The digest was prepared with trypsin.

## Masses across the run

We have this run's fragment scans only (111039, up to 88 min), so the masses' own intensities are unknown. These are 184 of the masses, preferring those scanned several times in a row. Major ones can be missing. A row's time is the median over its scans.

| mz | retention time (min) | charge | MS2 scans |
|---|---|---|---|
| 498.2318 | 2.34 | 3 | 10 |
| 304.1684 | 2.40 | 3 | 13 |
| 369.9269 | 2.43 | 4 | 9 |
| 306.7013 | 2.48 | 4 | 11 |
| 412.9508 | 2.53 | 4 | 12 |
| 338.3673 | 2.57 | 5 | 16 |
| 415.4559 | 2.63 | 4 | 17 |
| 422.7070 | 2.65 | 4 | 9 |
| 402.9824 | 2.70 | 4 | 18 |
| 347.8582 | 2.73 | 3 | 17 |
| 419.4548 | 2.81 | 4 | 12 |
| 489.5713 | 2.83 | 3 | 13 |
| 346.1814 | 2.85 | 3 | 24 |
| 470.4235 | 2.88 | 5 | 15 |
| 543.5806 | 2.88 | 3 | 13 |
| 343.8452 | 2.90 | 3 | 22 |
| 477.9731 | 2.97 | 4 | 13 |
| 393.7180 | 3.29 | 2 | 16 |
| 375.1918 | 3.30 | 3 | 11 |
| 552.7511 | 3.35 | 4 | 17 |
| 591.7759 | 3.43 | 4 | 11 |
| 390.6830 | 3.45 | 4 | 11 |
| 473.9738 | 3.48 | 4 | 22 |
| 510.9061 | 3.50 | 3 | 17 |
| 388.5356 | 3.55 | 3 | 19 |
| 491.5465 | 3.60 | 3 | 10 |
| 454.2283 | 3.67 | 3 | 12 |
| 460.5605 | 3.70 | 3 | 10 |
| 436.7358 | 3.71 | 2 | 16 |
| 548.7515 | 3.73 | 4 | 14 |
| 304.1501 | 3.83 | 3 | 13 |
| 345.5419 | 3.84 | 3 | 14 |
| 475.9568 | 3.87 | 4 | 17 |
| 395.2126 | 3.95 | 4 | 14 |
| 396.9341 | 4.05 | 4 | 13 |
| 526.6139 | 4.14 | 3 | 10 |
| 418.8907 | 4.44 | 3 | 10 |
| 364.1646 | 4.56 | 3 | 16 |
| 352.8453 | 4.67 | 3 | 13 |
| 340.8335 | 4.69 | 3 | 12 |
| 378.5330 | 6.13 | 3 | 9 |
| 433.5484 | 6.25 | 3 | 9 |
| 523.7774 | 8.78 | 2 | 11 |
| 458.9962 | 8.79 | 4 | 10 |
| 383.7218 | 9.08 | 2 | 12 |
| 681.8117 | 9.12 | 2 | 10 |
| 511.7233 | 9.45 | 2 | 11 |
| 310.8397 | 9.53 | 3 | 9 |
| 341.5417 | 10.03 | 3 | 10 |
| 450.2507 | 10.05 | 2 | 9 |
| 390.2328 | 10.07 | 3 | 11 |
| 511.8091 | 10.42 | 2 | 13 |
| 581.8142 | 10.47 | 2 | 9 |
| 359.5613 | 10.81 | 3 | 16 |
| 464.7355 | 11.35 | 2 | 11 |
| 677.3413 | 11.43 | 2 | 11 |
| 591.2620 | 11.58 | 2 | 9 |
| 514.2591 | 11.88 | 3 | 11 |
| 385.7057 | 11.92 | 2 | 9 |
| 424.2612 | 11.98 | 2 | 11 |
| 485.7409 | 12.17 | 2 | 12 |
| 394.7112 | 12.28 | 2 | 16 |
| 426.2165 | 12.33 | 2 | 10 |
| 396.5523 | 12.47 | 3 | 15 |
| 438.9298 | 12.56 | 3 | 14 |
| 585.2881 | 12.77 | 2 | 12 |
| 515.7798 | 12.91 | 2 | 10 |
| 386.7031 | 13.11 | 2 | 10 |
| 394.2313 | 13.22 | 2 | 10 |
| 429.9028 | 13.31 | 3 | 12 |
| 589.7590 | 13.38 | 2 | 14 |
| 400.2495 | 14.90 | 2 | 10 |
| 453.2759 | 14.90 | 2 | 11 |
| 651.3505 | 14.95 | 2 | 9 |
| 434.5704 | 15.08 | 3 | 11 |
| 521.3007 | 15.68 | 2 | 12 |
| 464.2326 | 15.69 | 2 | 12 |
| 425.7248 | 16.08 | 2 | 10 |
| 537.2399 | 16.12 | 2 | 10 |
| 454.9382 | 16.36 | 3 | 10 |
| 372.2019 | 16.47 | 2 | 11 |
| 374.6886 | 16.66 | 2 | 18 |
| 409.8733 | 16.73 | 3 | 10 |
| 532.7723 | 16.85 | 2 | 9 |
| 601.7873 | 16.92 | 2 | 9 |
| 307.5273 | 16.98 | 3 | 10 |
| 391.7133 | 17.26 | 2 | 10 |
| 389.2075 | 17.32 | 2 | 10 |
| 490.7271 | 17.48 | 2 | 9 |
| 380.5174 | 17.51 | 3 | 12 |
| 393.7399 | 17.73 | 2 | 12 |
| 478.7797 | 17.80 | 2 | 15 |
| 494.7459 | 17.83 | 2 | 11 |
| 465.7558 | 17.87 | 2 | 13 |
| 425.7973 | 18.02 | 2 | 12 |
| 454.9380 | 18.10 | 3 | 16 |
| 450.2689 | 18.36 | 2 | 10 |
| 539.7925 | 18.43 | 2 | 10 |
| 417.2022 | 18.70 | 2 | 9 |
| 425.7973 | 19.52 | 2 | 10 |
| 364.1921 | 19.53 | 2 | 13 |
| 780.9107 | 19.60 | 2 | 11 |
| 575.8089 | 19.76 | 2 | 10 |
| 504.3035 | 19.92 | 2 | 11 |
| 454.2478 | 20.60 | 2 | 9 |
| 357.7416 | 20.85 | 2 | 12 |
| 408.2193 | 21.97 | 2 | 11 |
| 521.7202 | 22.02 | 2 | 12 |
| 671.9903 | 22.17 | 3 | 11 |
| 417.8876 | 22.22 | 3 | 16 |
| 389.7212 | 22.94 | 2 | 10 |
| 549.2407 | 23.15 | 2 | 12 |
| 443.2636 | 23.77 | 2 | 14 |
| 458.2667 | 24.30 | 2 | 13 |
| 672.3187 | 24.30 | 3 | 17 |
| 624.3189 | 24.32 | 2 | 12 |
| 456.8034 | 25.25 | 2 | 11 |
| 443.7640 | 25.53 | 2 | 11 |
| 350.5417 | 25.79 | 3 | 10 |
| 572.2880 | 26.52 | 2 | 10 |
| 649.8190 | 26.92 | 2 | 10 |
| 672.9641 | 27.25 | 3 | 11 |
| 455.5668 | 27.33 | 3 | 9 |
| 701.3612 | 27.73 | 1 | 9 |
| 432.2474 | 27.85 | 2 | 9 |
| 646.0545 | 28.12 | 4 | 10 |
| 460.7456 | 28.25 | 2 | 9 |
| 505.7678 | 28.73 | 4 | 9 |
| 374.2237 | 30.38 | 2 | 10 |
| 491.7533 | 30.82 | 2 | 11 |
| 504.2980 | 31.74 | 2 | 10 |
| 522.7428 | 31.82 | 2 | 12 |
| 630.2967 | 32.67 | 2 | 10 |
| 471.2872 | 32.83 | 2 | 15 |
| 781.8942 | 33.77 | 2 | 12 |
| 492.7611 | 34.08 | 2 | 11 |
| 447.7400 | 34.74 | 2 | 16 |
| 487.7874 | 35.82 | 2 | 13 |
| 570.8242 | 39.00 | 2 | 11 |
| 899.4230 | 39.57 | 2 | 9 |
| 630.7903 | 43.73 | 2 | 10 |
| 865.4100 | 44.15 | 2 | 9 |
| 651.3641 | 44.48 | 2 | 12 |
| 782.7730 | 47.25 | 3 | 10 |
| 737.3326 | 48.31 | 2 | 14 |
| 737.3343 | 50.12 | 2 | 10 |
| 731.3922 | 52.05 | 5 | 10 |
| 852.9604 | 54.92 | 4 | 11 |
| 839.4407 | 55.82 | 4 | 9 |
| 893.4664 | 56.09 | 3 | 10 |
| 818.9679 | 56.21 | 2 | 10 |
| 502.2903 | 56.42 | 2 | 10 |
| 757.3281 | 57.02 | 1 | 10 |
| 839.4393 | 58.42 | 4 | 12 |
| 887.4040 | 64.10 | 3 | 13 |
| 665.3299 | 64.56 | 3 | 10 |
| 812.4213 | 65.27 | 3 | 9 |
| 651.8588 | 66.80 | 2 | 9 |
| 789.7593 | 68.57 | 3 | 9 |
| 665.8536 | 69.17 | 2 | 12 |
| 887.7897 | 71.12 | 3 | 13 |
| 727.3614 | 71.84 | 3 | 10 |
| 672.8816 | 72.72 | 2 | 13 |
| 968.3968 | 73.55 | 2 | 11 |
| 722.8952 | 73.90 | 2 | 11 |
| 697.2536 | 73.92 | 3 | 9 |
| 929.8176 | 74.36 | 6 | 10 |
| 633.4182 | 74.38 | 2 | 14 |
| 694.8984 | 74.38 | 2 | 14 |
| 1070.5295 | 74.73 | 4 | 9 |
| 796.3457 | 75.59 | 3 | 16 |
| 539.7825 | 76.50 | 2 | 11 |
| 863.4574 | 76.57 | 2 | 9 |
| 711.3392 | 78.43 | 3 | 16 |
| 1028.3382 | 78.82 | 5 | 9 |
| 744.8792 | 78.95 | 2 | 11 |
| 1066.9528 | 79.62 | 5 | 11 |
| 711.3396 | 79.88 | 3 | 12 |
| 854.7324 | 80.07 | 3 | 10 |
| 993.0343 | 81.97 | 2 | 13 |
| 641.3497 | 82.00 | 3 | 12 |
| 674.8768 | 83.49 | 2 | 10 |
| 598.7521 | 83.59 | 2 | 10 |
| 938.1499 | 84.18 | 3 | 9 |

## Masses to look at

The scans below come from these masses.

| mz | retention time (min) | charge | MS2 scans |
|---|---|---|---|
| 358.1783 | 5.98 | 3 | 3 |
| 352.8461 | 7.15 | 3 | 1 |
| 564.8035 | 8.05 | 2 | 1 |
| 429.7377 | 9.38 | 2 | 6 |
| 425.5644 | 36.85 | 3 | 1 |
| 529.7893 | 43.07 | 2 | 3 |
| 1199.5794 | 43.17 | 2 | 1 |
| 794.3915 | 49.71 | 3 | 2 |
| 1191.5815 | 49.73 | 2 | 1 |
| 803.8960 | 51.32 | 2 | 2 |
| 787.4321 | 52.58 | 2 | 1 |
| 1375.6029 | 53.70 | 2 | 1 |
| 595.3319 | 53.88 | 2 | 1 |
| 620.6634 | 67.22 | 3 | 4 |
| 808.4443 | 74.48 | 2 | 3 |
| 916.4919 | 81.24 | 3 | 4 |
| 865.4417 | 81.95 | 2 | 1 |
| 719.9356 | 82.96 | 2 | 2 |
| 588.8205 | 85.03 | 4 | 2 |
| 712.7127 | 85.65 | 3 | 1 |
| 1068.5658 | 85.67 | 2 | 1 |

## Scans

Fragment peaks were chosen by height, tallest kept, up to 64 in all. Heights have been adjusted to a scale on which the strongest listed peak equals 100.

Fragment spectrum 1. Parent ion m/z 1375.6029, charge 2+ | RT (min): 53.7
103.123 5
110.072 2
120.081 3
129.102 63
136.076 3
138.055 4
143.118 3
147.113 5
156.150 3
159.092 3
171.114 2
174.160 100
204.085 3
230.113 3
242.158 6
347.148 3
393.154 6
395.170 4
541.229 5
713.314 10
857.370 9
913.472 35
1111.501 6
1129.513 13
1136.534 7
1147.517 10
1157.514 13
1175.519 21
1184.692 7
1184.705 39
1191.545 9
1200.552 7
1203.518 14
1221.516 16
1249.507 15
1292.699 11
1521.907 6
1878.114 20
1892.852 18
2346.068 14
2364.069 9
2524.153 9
ID: no confident match

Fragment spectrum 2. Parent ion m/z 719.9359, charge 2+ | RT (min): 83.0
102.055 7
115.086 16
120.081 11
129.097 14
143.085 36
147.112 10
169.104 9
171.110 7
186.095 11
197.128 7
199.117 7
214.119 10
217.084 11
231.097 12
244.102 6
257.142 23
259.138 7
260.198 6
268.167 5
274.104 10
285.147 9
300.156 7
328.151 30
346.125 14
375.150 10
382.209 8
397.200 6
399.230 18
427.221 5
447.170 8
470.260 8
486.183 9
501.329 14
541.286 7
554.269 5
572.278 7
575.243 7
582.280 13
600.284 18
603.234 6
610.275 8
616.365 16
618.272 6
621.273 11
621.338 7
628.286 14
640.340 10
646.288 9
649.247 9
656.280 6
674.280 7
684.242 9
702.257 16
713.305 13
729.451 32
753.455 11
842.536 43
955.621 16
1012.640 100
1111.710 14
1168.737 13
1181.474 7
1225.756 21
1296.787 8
ID: AAAGGVGLILDQLLK - 99%
Fragment ions:
a2: 115.086
y1: 147.112
b3: 214.119
y2: 260.198
int ILDQ: 470.260
y5: 616.365
y6: 729.451
y7: 842.536
y8: 955.621
y9: 1012.640
y10: 1111.710
y11: 1168.737
y12: 1225.756
y13: 1296.787

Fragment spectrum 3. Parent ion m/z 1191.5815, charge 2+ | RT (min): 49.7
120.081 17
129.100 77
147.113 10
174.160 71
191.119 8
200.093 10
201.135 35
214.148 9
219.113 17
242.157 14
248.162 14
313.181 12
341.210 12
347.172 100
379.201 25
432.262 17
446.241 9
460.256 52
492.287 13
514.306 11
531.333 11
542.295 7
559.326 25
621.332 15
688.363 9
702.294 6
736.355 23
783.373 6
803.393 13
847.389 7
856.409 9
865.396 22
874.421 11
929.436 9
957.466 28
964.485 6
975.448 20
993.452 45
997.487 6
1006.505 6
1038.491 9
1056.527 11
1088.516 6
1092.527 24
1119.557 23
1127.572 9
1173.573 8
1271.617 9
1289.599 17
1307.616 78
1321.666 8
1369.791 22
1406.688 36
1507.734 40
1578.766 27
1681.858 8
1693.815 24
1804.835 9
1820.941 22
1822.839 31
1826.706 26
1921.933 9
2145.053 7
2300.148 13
ID: FAQLVEDATVNTVQEDEIMTK picked at isotope +1 - 99%
Fragment ions:
imm F: 120.081
y1: 147.113
a2: 191.119
b2: 219.113
y2: 248.162
b3: 347.172
y3: 379.201
a4: 432.262
b4: 460.256
y4: 492.287
a5: 531.333
b5-NH3: 542.295
b5: 559.326
y5: 621.332
b6: 688.363
y6: 736.355
b7: 803.393
b8-H2O: 856.409
y7: 865.396
b8: 874.421
b9-H2O: 957.466
y8-H2O: 975.448
y8: 993.452
b10-H2O: 1056.527
y9: 1092.527
b12-H2O: 1271.617
y11-H2O: 1289.599
y11: 1307.616
y12: 1406.688
y13: 1507.734
y14: 1578.766
y15: 1693.815
y16-H2O: 1804.835
y16: 1822.839
y17: 1921.933
y19-H2O: 2145.053

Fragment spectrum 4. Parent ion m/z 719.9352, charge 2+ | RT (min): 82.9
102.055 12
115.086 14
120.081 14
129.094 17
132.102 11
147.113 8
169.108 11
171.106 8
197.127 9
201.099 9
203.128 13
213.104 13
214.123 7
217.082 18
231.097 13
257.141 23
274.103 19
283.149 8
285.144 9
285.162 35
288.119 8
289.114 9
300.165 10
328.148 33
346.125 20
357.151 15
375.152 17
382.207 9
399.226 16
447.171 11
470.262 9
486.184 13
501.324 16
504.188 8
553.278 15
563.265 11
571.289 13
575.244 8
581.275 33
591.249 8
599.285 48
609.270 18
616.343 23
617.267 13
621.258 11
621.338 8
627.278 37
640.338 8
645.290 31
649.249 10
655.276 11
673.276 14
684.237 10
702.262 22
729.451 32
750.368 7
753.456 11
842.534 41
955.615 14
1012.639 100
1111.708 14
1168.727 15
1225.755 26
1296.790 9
The same precursor as scan 2 and at about the same time. Recurring here: scan 2's y6, y7, y8, y9, y10, y11, y12 and y13.
ID: AAAGGVGLILDQLLK - 99%
Fragment ions:
a2: 115.086
y1: 147.113
int ILDQ: 470.262
y6: 729.451
y7: 842.534
y8: 955.615
y9: 1012.639
y10: 1111.708
y11: 1168.727
y12: 1225.755
y13: 1296.790

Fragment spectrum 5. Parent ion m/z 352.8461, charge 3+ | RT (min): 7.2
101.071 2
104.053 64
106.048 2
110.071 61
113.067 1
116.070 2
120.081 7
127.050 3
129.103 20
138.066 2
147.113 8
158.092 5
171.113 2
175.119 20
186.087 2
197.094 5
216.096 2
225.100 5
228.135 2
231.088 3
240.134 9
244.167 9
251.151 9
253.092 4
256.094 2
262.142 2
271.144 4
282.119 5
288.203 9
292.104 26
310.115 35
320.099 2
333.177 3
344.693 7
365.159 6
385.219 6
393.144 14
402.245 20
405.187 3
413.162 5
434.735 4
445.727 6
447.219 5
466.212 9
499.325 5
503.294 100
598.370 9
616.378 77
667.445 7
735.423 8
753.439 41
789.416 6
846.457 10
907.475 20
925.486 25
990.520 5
ID: MGDHLTNLR - 99%
Fragment ions:
imm M: 104.053
imm H: 110.071
y1-NH3: 158.092
y1: 175.119
int TN: 216.096
int DH-CO: 225.100
int NL: 228.135
int HL: 251.151
int DH: 253.092
y2: 288.203
int GDH: 310.115
y3-NH3: 385.219
y3: 402.245
y7++: 434.735
y4: 503.294
y5-H2O: 598.370
y5: 616.378
y6-H2O: 735.423
y6: 753.439
y8-H2O: 907.475
y8: 925.486

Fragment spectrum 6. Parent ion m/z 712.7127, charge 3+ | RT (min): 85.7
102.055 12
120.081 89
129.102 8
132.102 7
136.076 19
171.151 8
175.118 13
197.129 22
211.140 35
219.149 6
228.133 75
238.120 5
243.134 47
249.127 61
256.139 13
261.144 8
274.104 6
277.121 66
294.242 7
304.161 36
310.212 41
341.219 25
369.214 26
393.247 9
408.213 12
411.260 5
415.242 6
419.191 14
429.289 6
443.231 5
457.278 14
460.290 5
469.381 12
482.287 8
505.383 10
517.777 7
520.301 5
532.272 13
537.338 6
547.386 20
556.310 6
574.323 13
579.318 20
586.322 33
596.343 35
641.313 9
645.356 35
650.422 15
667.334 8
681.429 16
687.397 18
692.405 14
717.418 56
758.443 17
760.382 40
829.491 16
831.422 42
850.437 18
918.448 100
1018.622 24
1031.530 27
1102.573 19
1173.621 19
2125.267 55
ID: FEPVLTYIAAISADLIDER - 99%
Fragment ions:
imm E: 102.055
imm F: 120.081
imm Y: 136.076
y1: 175.118
int PV: 197.129
a2: 249.127
int SAD: 274.104
b2: 277.121
y2: 304.161
int PVL: 310.212
int PVLT: 411.260
y3: 419.191
y4: 532.272
int PVLTY: 574.323
b5: 586.322
y5: 645.356
y6: 760.382
y7: 831.422
b7: 850.437
y8: 918.448
y9: 1031.530
y10: 1102.573
y11: 1173.621

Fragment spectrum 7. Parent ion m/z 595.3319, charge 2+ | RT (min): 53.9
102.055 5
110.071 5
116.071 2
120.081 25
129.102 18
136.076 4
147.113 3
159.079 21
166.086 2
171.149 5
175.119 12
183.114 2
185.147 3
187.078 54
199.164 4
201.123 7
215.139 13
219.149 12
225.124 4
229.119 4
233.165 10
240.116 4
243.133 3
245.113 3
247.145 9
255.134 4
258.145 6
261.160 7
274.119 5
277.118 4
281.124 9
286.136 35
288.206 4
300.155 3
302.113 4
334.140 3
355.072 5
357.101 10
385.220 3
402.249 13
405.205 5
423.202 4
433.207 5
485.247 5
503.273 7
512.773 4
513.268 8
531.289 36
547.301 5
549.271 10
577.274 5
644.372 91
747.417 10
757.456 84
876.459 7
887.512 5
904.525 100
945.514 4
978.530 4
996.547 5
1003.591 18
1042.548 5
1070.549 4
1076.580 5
ID: GEVFLLENLR - 99%
Fragment ions:
imm E: 102.055
imm F: 120.081
a2: 159.079
y1: 175.119
int EV-CO: 201.123
int LE-CO: 215.139
int VF-CO: 219.149
int LE-H2O: 225.124
int EV: 229.119
int FL-CO: 233.165
int LE: 243.133
int VF: 247.145
a3: 258.145
int FL: 261.160
b3: 286.136
y2: 288.206
y3-NH3: 385.220
y3: 402.249
b4: 433.207
y4: 531.289
y5: 644.372
y6: 757.456
y7: 904.525
y8: 1003.591

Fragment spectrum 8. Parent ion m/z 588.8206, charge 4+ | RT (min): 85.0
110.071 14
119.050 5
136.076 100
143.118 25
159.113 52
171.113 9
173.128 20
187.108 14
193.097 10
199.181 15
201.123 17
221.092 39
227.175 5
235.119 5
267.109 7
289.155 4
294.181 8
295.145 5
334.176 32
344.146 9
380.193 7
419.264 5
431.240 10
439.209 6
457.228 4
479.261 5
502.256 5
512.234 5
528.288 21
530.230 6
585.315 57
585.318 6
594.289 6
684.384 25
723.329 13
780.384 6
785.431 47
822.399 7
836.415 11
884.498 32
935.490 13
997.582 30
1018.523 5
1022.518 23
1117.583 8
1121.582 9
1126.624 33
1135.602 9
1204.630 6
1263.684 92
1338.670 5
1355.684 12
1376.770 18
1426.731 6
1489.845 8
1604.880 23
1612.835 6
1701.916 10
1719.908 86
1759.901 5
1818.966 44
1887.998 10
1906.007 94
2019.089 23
ID: YGILSVDDLIHEIVTVGPHFK - 99%
Fragment ions:
imm H: 110.071
imm Y: 136.076
int GI-CO: 143.118
int SV-CO: 159.113
int GI: 171.113
int LS-CO: 173.128
int SV: 187.108
a2: 193.097
int IL-CO: 199.181
int LS: 201.123
b2: 221.092
int IL: 227.175
int PH: 235.119
int HE: 267.109
y2: 294.181
b3: 334.176
int DDL: 344.146
int IHE: 380.193
y3: 431.240
int GPHF: 439.209
int DDLI: 457.228
int DLIH: 479.261
y4: 528.288
y5: 585.315
y6: 684.384
y7: 785.431
y8: 884.498
y9: 997.582
y10: 1126.624
y11: 1263.684
b12: 1355.684
y12: 1376.770
y13: 1489.845
y14: 1604.880
y15: 1719.908
y16: 1818.966
y17-H2O: 1887.998
y17: 1906.007
y18: 2019.089

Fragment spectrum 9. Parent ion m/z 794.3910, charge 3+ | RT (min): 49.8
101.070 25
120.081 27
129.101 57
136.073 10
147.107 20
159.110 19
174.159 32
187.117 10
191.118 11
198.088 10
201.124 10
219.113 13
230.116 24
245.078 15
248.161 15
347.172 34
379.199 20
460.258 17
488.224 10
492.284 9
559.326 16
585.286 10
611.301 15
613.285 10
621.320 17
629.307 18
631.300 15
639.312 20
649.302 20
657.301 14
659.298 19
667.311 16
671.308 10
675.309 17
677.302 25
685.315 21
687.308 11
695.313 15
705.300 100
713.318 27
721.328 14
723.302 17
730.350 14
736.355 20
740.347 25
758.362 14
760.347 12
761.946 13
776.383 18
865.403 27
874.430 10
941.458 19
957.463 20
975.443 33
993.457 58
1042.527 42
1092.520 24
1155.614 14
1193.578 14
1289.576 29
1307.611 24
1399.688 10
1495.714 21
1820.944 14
ID: FAQLVEDATVNTVQEDEIMTK - 99%
Fragment ions:
imm Q: 101.070
imm F: 120.081
y1-H2O: 129.101
a2: 191.118
b2: 219.113
y2: 248.161
b3: 347.172
y3: 379.199
b4: 460.258
y8-H2O++: 488.224
y4: 492.284
b5: 559.326
y5: 621.320
y6: 736.355
y7: 865.403
b8: 874.430
b9-H2O: 957.463
y8-H2O: 975.443
y8: 993.457
y9: 1092.520
y10: 1193.578
y11: 1307.611

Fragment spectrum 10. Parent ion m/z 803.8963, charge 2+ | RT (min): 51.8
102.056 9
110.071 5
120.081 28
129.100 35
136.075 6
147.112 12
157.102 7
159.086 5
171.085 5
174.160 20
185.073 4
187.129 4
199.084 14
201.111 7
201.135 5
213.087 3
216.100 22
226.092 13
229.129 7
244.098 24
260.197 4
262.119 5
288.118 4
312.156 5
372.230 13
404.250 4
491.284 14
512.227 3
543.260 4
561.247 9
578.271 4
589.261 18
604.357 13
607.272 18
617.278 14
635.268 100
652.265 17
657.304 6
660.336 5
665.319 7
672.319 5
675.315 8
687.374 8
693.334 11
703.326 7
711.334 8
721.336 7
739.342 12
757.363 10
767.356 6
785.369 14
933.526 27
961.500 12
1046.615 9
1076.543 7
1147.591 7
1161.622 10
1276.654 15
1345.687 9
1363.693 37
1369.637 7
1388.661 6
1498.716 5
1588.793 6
ID: NESDDLESILSTGVK - 99%
Fragment ions:
imm E: 102.056
y1: 147.112
a2: 216.100
y4: 404.250
y5: 491.284
y6: 604.357
y9: 933.526
y10: 1046.615
y11: 1161.622
y12: 1276.654
y13-H2O: 1345.687
y13: 1363.693

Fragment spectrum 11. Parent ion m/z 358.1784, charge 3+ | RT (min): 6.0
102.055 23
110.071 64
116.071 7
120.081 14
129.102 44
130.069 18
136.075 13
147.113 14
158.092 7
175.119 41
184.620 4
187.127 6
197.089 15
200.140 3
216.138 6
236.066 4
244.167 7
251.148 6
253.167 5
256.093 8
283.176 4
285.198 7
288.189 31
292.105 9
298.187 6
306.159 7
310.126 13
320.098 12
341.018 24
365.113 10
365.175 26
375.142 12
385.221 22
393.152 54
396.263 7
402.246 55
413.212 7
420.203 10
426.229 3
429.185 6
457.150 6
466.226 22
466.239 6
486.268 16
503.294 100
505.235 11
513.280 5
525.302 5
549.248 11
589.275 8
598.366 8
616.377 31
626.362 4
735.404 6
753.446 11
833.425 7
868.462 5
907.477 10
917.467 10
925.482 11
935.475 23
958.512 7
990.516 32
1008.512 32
Compared with scan 5, this peptide measures about 16.00 Da heavier. Shared peaks include that scan's y1, y3, y4, y5 and y8.
ID: M[Oxidation]GDHLTNLR - 99%
Fragment ions:
imm H: 110.071
y1-NH3: 158.092
y1: 175.119
b3-CH4SO: 256.093
y3-NH3: 385.221
b4-CH4SO: 393.152
y3: 402.246
b4: 457.150
int HLTN: 466.239
y4-NH3: 486.268
y4: 503.294
y5-H2O: 598.366
y5: 616.377
y7: 868.462
y8-H2O: 907.477
y8: 925.482
Likely also present: KGPLEENMR (3+, m/z 358.52): b3 283.176, y2 306.159, b4 396.263, y3 420.203, b5 525.302, y4 549.248

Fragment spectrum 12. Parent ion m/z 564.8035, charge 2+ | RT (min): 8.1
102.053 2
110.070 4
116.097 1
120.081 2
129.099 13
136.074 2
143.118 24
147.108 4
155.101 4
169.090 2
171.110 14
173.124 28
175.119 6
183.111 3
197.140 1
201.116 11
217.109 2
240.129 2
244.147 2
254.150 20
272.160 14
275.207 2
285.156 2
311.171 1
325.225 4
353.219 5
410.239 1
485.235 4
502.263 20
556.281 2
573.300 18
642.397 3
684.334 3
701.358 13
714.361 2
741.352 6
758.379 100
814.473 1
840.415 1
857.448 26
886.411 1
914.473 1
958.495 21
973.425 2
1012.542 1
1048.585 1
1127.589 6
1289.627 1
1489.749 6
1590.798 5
ID: GITVGQAPTER - 99%
Fragment ions:
a2: 143.118
y1: 175.119
b3-H2O: 254.150
b3: 272.160
int VGQ: 285.156
b4-H2O: 353.219
b5-H2O: 410.239
y4-NH3: 485.235
y4: 502.263
y5: 573.300
y6-NH3: 684.334
y6: 701.358
y7-NH3: 741.352
y7: 758.379
y8-NH3: 840.415
y8: 857.448
y9: 958.495

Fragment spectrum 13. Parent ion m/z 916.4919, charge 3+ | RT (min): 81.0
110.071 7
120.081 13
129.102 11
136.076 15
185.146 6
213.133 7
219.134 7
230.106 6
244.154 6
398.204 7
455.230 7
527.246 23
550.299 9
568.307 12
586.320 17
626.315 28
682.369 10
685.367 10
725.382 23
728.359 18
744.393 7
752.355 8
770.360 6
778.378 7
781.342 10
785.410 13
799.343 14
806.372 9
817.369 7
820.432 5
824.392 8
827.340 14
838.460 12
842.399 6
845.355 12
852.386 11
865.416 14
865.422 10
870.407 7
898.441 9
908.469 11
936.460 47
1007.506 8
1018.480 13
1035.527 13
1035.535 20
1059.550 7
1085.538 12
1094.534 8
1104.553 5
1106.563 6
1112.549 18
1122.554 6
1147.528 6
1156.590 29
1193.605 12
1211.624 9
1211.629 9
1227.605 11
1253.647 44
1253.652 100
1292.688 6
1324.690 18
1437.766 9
ID: LNSASIPSNVEVVIAPPAAYLDHAVSL - 90%
Fragment ions:
imm H: 110.071
imm Y: 136.076
y2: 219.134
int PSNV: 398.204
int PSNVE: 527.246
b6-H2O: 568.307
b6: 586.320
int PSNVEV: 626.315
y10: 1059.550
b11: 1112.549
y11: 1156.590
b12: 1211.629
y12: 1253.652
b13-H2O: 1292.688
y13: 1324.690
y14: 1437.766

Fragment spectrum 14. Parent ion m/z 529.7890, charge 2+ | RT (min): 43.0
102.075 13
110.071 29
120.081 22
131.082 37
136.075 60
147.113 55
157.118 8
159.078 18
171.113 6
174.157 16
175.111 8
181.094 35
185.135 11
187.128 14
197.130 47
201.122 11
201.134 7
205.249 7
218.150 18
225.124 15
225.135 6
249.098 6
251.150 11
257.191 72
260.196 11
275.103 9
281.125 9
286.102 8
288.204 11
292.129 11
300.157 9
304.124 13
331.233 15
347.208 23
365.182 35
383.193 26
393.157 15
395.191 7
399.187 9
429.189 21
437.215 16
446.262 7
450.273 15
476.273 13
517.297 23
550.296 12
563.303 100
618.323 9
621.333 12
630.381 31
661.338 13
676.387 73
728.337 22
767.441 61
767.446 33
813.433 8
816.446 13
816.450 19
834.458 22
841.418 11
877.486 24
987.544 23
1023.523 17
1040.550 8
ID: YQHLADLAK - 90%
Fragment ions:
imm H: 110.071
imm Y: 136.075
y1: 147.113
y2-NH3: 201.122
y2: 218.150
b2-NH3: 275.103
b2: 292.129
int LAD: 300.157
y3: 331.233
b3: 429.189
int HLAD: 437.215
y4: 446.262
y5: 517.297
y6: 630.381
b6: 728.337
y7: 767.441
b7: 841.418
y8-H2O: 877.486

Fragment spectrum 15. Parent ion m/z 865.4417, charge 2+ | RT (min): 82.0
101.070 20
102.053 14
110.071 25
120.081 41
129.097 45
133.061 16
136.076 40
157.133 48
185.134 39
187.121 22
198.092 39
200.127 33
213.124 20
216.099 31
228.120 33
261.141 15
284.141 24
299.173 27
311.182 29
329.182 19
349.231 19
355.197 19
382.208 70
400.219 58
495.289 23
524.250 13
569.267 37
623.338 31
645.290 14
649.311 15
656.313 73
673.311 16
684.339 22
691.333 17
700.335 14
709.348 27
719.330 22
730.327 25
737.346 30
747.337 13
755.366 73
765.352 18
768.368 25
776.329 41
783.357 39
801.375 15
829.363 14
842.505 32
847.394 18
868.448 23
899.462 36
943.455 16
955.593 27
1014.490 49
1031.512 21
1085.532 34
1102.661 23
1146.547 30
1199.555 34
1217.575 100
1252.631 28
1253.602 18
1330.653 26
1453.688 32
ID: ALNTIADYIVSHLDAN - 99%
Fragment ions:
imm H: 110.071
y1: 133.061
imm Y: 136.076
a2: 157.133
int NT: 216.099
b3: 299.173
int LNT: 329.182
b4-H2O: 382.208
b4: 400.219
b5-H2O: 495.289
y5: 569.267
y6: 656.313
y7-H2O: 737.346
y7: 755.366
y8: 868.448
y9-NH3: 1014.490
y9: 1031.512
y10: 1146.547
y11-H2O: 1199.555
y11: 1217.575
y12: 1330.653

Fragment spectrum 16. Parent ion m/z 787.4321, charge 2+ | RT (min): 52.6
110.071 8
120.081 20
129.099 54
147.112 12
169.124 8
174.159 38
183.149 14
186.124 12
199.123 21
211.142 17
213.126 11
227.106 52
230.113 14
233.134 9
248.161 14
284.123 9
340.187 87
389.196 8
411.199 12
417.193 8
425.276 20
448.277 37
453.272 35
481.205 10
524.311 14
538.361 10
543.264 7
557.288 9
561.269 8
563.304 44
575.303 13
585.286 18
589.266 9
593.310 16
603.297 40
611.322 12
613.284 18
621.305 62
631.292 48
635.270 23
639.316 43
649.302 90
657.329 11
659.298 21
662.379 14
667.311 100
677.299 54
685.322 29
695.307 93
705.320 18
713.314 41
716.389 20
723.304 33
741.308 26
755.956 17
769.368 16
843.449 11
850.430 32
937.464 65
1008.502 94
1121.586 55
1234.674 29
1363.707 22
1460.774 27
ID: IPELLASGMVDSLTK - 99%
Fragment ions:
y1: 147.112
a2: 183.149
b2: 211.142
y2: 248.161
b3: 340.187
a4: 425.276
y4: 448.277
b4: 453.272
int PELLA: 524.311
y5: 563.304
y6: 662.379
y8: 850.430
y9: 937.464
y10: 1008.502
y11: 1121.586
y12: 1234.674
y13: 1363.707
y14: 1460.774

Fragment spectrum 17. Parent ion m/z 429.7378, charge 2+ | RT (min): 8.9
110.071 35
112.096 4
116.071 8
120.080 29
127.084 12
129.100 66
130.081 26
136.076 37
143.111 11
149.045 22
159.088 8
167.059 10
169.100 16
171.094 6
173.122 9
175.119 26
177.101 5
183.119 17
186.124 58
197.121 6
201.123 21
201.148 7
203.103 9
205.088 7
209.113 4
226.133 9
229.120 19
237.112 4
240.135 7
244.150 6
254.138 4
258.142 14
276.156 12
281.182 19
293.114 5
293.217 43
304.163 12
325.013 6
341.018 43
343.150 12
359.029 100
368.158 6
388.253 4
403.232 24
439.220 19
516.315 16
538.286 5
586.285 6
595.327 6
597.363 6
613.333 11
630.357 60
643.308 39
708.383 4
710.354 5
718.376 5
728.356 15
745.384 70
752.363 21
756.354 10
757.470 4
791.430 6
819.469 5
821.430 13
ID: LDNLVER - 98%
Fragment ions:
y1: 175.119
a2: 201.123
b2: 229.120
y2: 304.163
y3: 403.232
b4-NH3: 439.220
y4: 516.315
b5-NH3: 538.286
y5-NH3: 613.333
y5: 630.357
y6-NH3: 728.356
y6: 745.384

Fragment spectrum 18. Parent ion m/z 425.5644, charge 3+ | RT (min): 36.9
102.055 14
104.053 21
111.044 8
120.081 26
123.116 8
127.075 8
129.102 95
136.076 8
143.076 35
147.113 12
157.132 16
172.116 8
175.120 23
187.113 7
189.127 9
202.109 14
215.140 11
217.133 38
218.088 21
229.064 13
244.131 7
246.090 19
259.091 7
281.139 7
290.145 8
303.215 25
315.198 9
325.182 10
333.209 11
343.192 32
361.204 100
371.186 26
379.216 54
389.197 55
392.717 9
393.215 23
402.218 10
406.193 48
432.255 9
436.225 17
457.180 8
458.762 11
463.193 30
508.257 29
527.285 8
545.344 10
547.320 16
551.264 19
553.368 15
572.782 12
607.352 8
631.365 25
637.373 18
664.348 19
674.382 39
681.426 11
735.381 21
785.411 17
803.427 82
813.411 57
ID: INMIEELEKR - 99%
Fragment ions:
imm E: 102.055
imm M: 104.053
y1: 175.120
y2: 303.215
y6-H2O++: 393.215
y6++: 402.218
y3: 432.255
y7++: 458.762
y4: 545.344
y9-NH3++: 572.782
y5: 674.382
y6-H2O: 785.411
y6: 803.427

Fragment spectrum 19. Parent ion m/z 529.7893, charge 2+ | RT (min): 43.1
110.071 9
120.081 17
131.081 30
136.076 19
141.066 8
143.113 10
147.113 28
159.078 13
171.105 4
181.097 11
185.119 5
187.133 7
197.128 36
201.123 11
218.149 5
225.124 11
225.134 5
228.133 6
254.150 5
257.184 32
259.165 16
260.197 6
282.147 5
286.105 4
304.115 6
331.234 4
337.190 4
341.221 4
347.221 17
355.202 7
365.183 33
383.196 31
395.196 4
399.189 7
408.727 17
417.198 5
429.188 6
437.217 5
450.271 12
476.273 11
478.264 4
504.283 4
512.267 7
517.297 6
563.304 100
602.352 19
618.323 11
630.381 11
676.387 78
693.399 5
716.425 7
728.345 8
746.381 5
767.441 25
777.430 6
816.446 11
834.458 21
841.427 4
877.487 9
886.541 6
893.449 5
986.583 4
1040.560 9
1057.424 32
Same precursor as scan 14 and at about the same time. The peaks in common include that scan's b3, b7, y1, y2, y3, y5, y6 and y7.
ID: YQHLADLAK - 90%
Fragment ions:
imm H: 110.071
imm Y: 136.076
y1: 147.113
y2-NH3: 201.123
y2: 218.149
y3: 331.234
b3: 429.188
y5: 517.297
y6: 630.381
y7: 767.441
b7: 841.427
y8-H2O: 877.487

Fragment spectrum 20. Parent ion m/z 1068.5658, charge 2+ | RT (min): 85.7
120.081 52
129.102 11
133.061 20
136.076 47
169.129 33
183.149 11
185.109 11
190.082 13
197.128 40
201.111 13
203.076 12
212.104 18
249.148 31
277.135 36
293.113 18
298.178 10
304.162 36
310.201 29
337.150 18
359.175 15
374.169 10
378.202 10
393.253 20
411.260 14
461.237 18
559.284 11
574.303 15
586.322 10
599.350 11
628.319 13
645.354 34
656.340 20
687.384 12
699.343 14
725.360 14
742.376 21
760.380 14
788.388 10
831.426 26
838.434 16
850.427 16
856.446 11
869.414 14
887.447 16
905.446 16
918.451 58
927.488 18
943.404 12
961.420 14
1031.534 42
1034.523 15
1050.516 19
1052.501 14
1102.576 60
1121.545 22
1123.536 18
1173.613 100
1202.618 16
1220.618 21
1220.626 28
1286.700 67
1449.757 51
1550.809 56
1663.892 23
The same neutral mass as scan 6, at another charge and at about the same time. Recurring here: that scan's y2, y5, y6, y7, y8, y9, y10 and y11.
ID: FEPVLTYIAAISADLIDER - 99%
Fragment ions:
imm F: 120.081
imm Y: 136.076
int PV: 197.128
y2: 304.162
b3: 374.169
int LTY: 378.202
int PVLT: 411.260
b5: 586.322
y5-NH3: 628.319
y5: 645.354
y6-H2O: 742.376
y6: 760.380
y7: 831.426
b7: 850.427
y8: 918.451
y9: 1031.534
y10: 1102.576
y11: 1173.613
y12: 1286.700
y13: 1449.757
y14: 1550.809
y15: 1663.892

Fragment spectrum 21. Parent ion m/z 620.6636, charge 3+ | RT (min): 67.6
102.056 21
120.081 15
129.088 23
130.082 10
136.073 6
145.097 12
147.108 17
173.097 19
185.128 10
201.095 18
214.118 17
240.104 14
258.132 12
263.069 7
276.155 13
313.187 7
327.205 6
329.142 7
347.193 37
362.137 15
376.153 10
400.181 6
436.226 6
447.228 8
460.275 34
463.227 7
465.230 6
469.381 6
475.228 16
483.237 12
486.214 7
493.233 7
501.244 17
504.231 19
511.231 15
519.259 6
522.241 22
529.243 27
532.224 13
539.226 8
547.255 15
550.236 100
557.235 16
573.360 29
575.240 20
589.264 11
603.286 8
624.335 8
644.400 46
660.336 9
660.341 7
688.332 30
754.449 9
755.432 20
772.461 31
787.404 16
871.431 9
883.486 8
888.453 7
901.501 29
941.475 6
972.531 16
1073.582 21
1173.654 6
ID: GGVIM[Oxidation]DVVTAEQAIIAEK - 99%
Fragment ions:
imm E: 102.056
b3: 214.118
y2: 276.155
int QAI: 313.187
b4: 327.205
y3: 347.193
int M[Oxidation]DV: 362.137
int IM[Oxidation]D: 376.153
int AEQA: 400.181
y4: 460.275
y5: 573.360
b6: 589.264
b7-CH4SO: 624.335
y6: 644.400
a7: 660.336
b7: 688.332
y7-H2O: 754.449
y7-NH3: 755.432
y7: 772.461
b8: 787.404
y8-H2O: 883.486
b9: 888.453
y8: 901.501
b10-H2O: 941.475
y9: 972.531
y10: 1073.582

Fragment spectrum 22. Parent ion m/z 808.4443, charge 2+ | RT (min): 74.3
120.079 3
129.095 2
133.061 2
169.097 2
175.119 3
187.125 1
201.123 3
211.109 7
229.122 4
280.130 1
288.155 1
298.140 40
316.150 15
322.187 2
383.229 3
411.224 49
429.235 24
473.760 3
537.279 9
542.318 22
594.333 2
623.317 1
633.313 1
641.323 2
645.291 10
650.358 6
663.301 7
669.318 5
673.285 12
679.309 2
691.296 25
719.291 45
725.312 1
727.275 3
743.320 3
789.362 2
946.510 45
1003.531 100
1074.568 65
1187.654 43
ID: [Acetyl]-SVSILAGPQALSQFR - 99%
Fragment ions:
imm F: 120.079
y1: 175.119
a2: 201.123
b2-H2O: 211.109
b2: 229.122
a3: 288.155
b3-H2O: 298.140
b3: 316.150
y2: 322.187
b4-H2O: 411.224
b4: 429.235
y8++: 473.760
y4: 537.279
b5: 542.318
y11++: 594.333
y5: 650.358
y8: 946.510
y9: 1003.531
y10: 1074.568
y11: 1187.654

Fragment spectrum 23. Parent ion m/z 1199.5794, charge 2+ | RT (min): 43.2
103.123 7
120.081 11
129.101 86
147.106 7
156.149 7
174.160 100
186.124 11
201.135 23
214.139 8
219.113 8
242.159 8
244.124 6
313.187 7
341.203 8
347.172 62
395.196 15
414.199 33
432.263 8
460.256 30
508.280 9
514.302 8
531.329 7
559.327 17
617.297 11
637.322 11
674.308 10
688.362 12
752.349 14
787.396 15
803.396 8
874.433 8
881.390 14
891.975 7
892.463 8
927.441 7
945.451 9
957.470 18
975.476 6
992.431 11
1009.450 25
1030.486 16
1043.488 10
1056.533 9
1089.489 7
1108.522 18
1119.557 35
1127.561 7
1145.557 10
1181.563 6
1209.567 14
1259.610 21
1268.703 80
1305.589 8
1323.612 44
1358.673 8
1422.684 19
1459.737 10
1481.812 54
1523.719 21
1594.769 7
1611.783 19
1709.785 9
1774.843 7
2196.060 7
ID: FAQLVEDATVNTVQEDEIM[Oxidation]TK picked at isotope +1 - 99%
Fragment ions:
imm F: 120.081
y1-H2O: 129.101
b2: 219.113
int AQL: 313.187
b3: 347.172
y3: 395.196
a4: 432.263
b4: 460.256
y4: 508.280
a5: 531.329
b5: 559.327
y5: 637.322
b6: 688.362
y6: 752.349
b7: 803.396
b8: 874.433
y7: 881.390
y8-CH4SO: 945.451
b9-H2O: 957.470
b9: 975.476
y8-NH3: 992.431
y8: 1009.450
b10-H2O: 1056.533
y9: 1108.522
y10: 1209.567
y11-CH4SO: 1259.610
y11-H2O: 1305.589
y11: 1323.612
y12-CH4SO: 1358.673
y12: 1422.684
y13-CH4SO: 1459.737
y13: 1523.719
y14: 1594.769
y15: 1709.785
y16-CH4SO: 1774.843

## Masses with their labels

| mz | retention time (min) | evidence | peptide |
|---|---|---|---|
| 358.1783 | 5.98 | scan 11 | M[Oxidation]GDHLTNLR |
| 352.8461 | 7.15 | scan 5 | MGDHLTNLR |
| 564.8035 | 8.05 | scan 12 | GITVGQAPTER |
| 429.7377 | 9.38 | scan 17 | LDNLVER |
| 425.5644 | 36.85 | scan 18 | INMIEELEKR |
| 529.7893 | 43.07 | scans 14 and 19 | YQHLADLAK |
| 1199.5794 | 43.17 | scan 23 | FAQLVEDATVNTVQEDEIM[Oxidation]TK picked at isotope +1 |
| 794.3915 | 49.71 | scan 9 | FAQLVEDATVNTVQEDEIMTK |
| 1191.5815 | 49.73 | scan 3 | FAQLVEDATVNTVQEDEIMTK picked at isotope +1 |
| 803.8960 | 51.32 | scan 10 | NESDDLESILSTGVK |
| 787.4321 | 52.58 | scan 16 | IPELLASGMVDSLTK |
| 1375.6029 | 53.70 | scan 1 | unassigned |
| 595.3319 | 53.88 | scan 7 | GEVFLLENLR |
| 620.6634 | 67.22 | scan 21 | GGVIM[Oxidation]DVVTAEQAIIAEK |
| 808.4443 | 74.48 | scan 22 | [Acetyl]-SVSILAGPQALSQFR |
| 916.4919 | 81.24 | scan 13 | LNSASIPSNVEVVIAPPAAYLDHAVSL |
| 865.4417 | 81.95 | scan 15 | ALNTIADYIVSHLDAN |
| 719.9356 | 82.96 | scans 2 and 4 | AAAGGVGLILDQLLK |
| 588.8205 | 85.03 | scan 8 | YGILSVDDLIHEIVTVGPHFK |
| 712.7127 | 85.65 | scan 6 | FEPVLTYIAAISADLIDER |
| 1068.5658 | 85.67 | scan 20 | FEPVLTYIAAISADLIDER |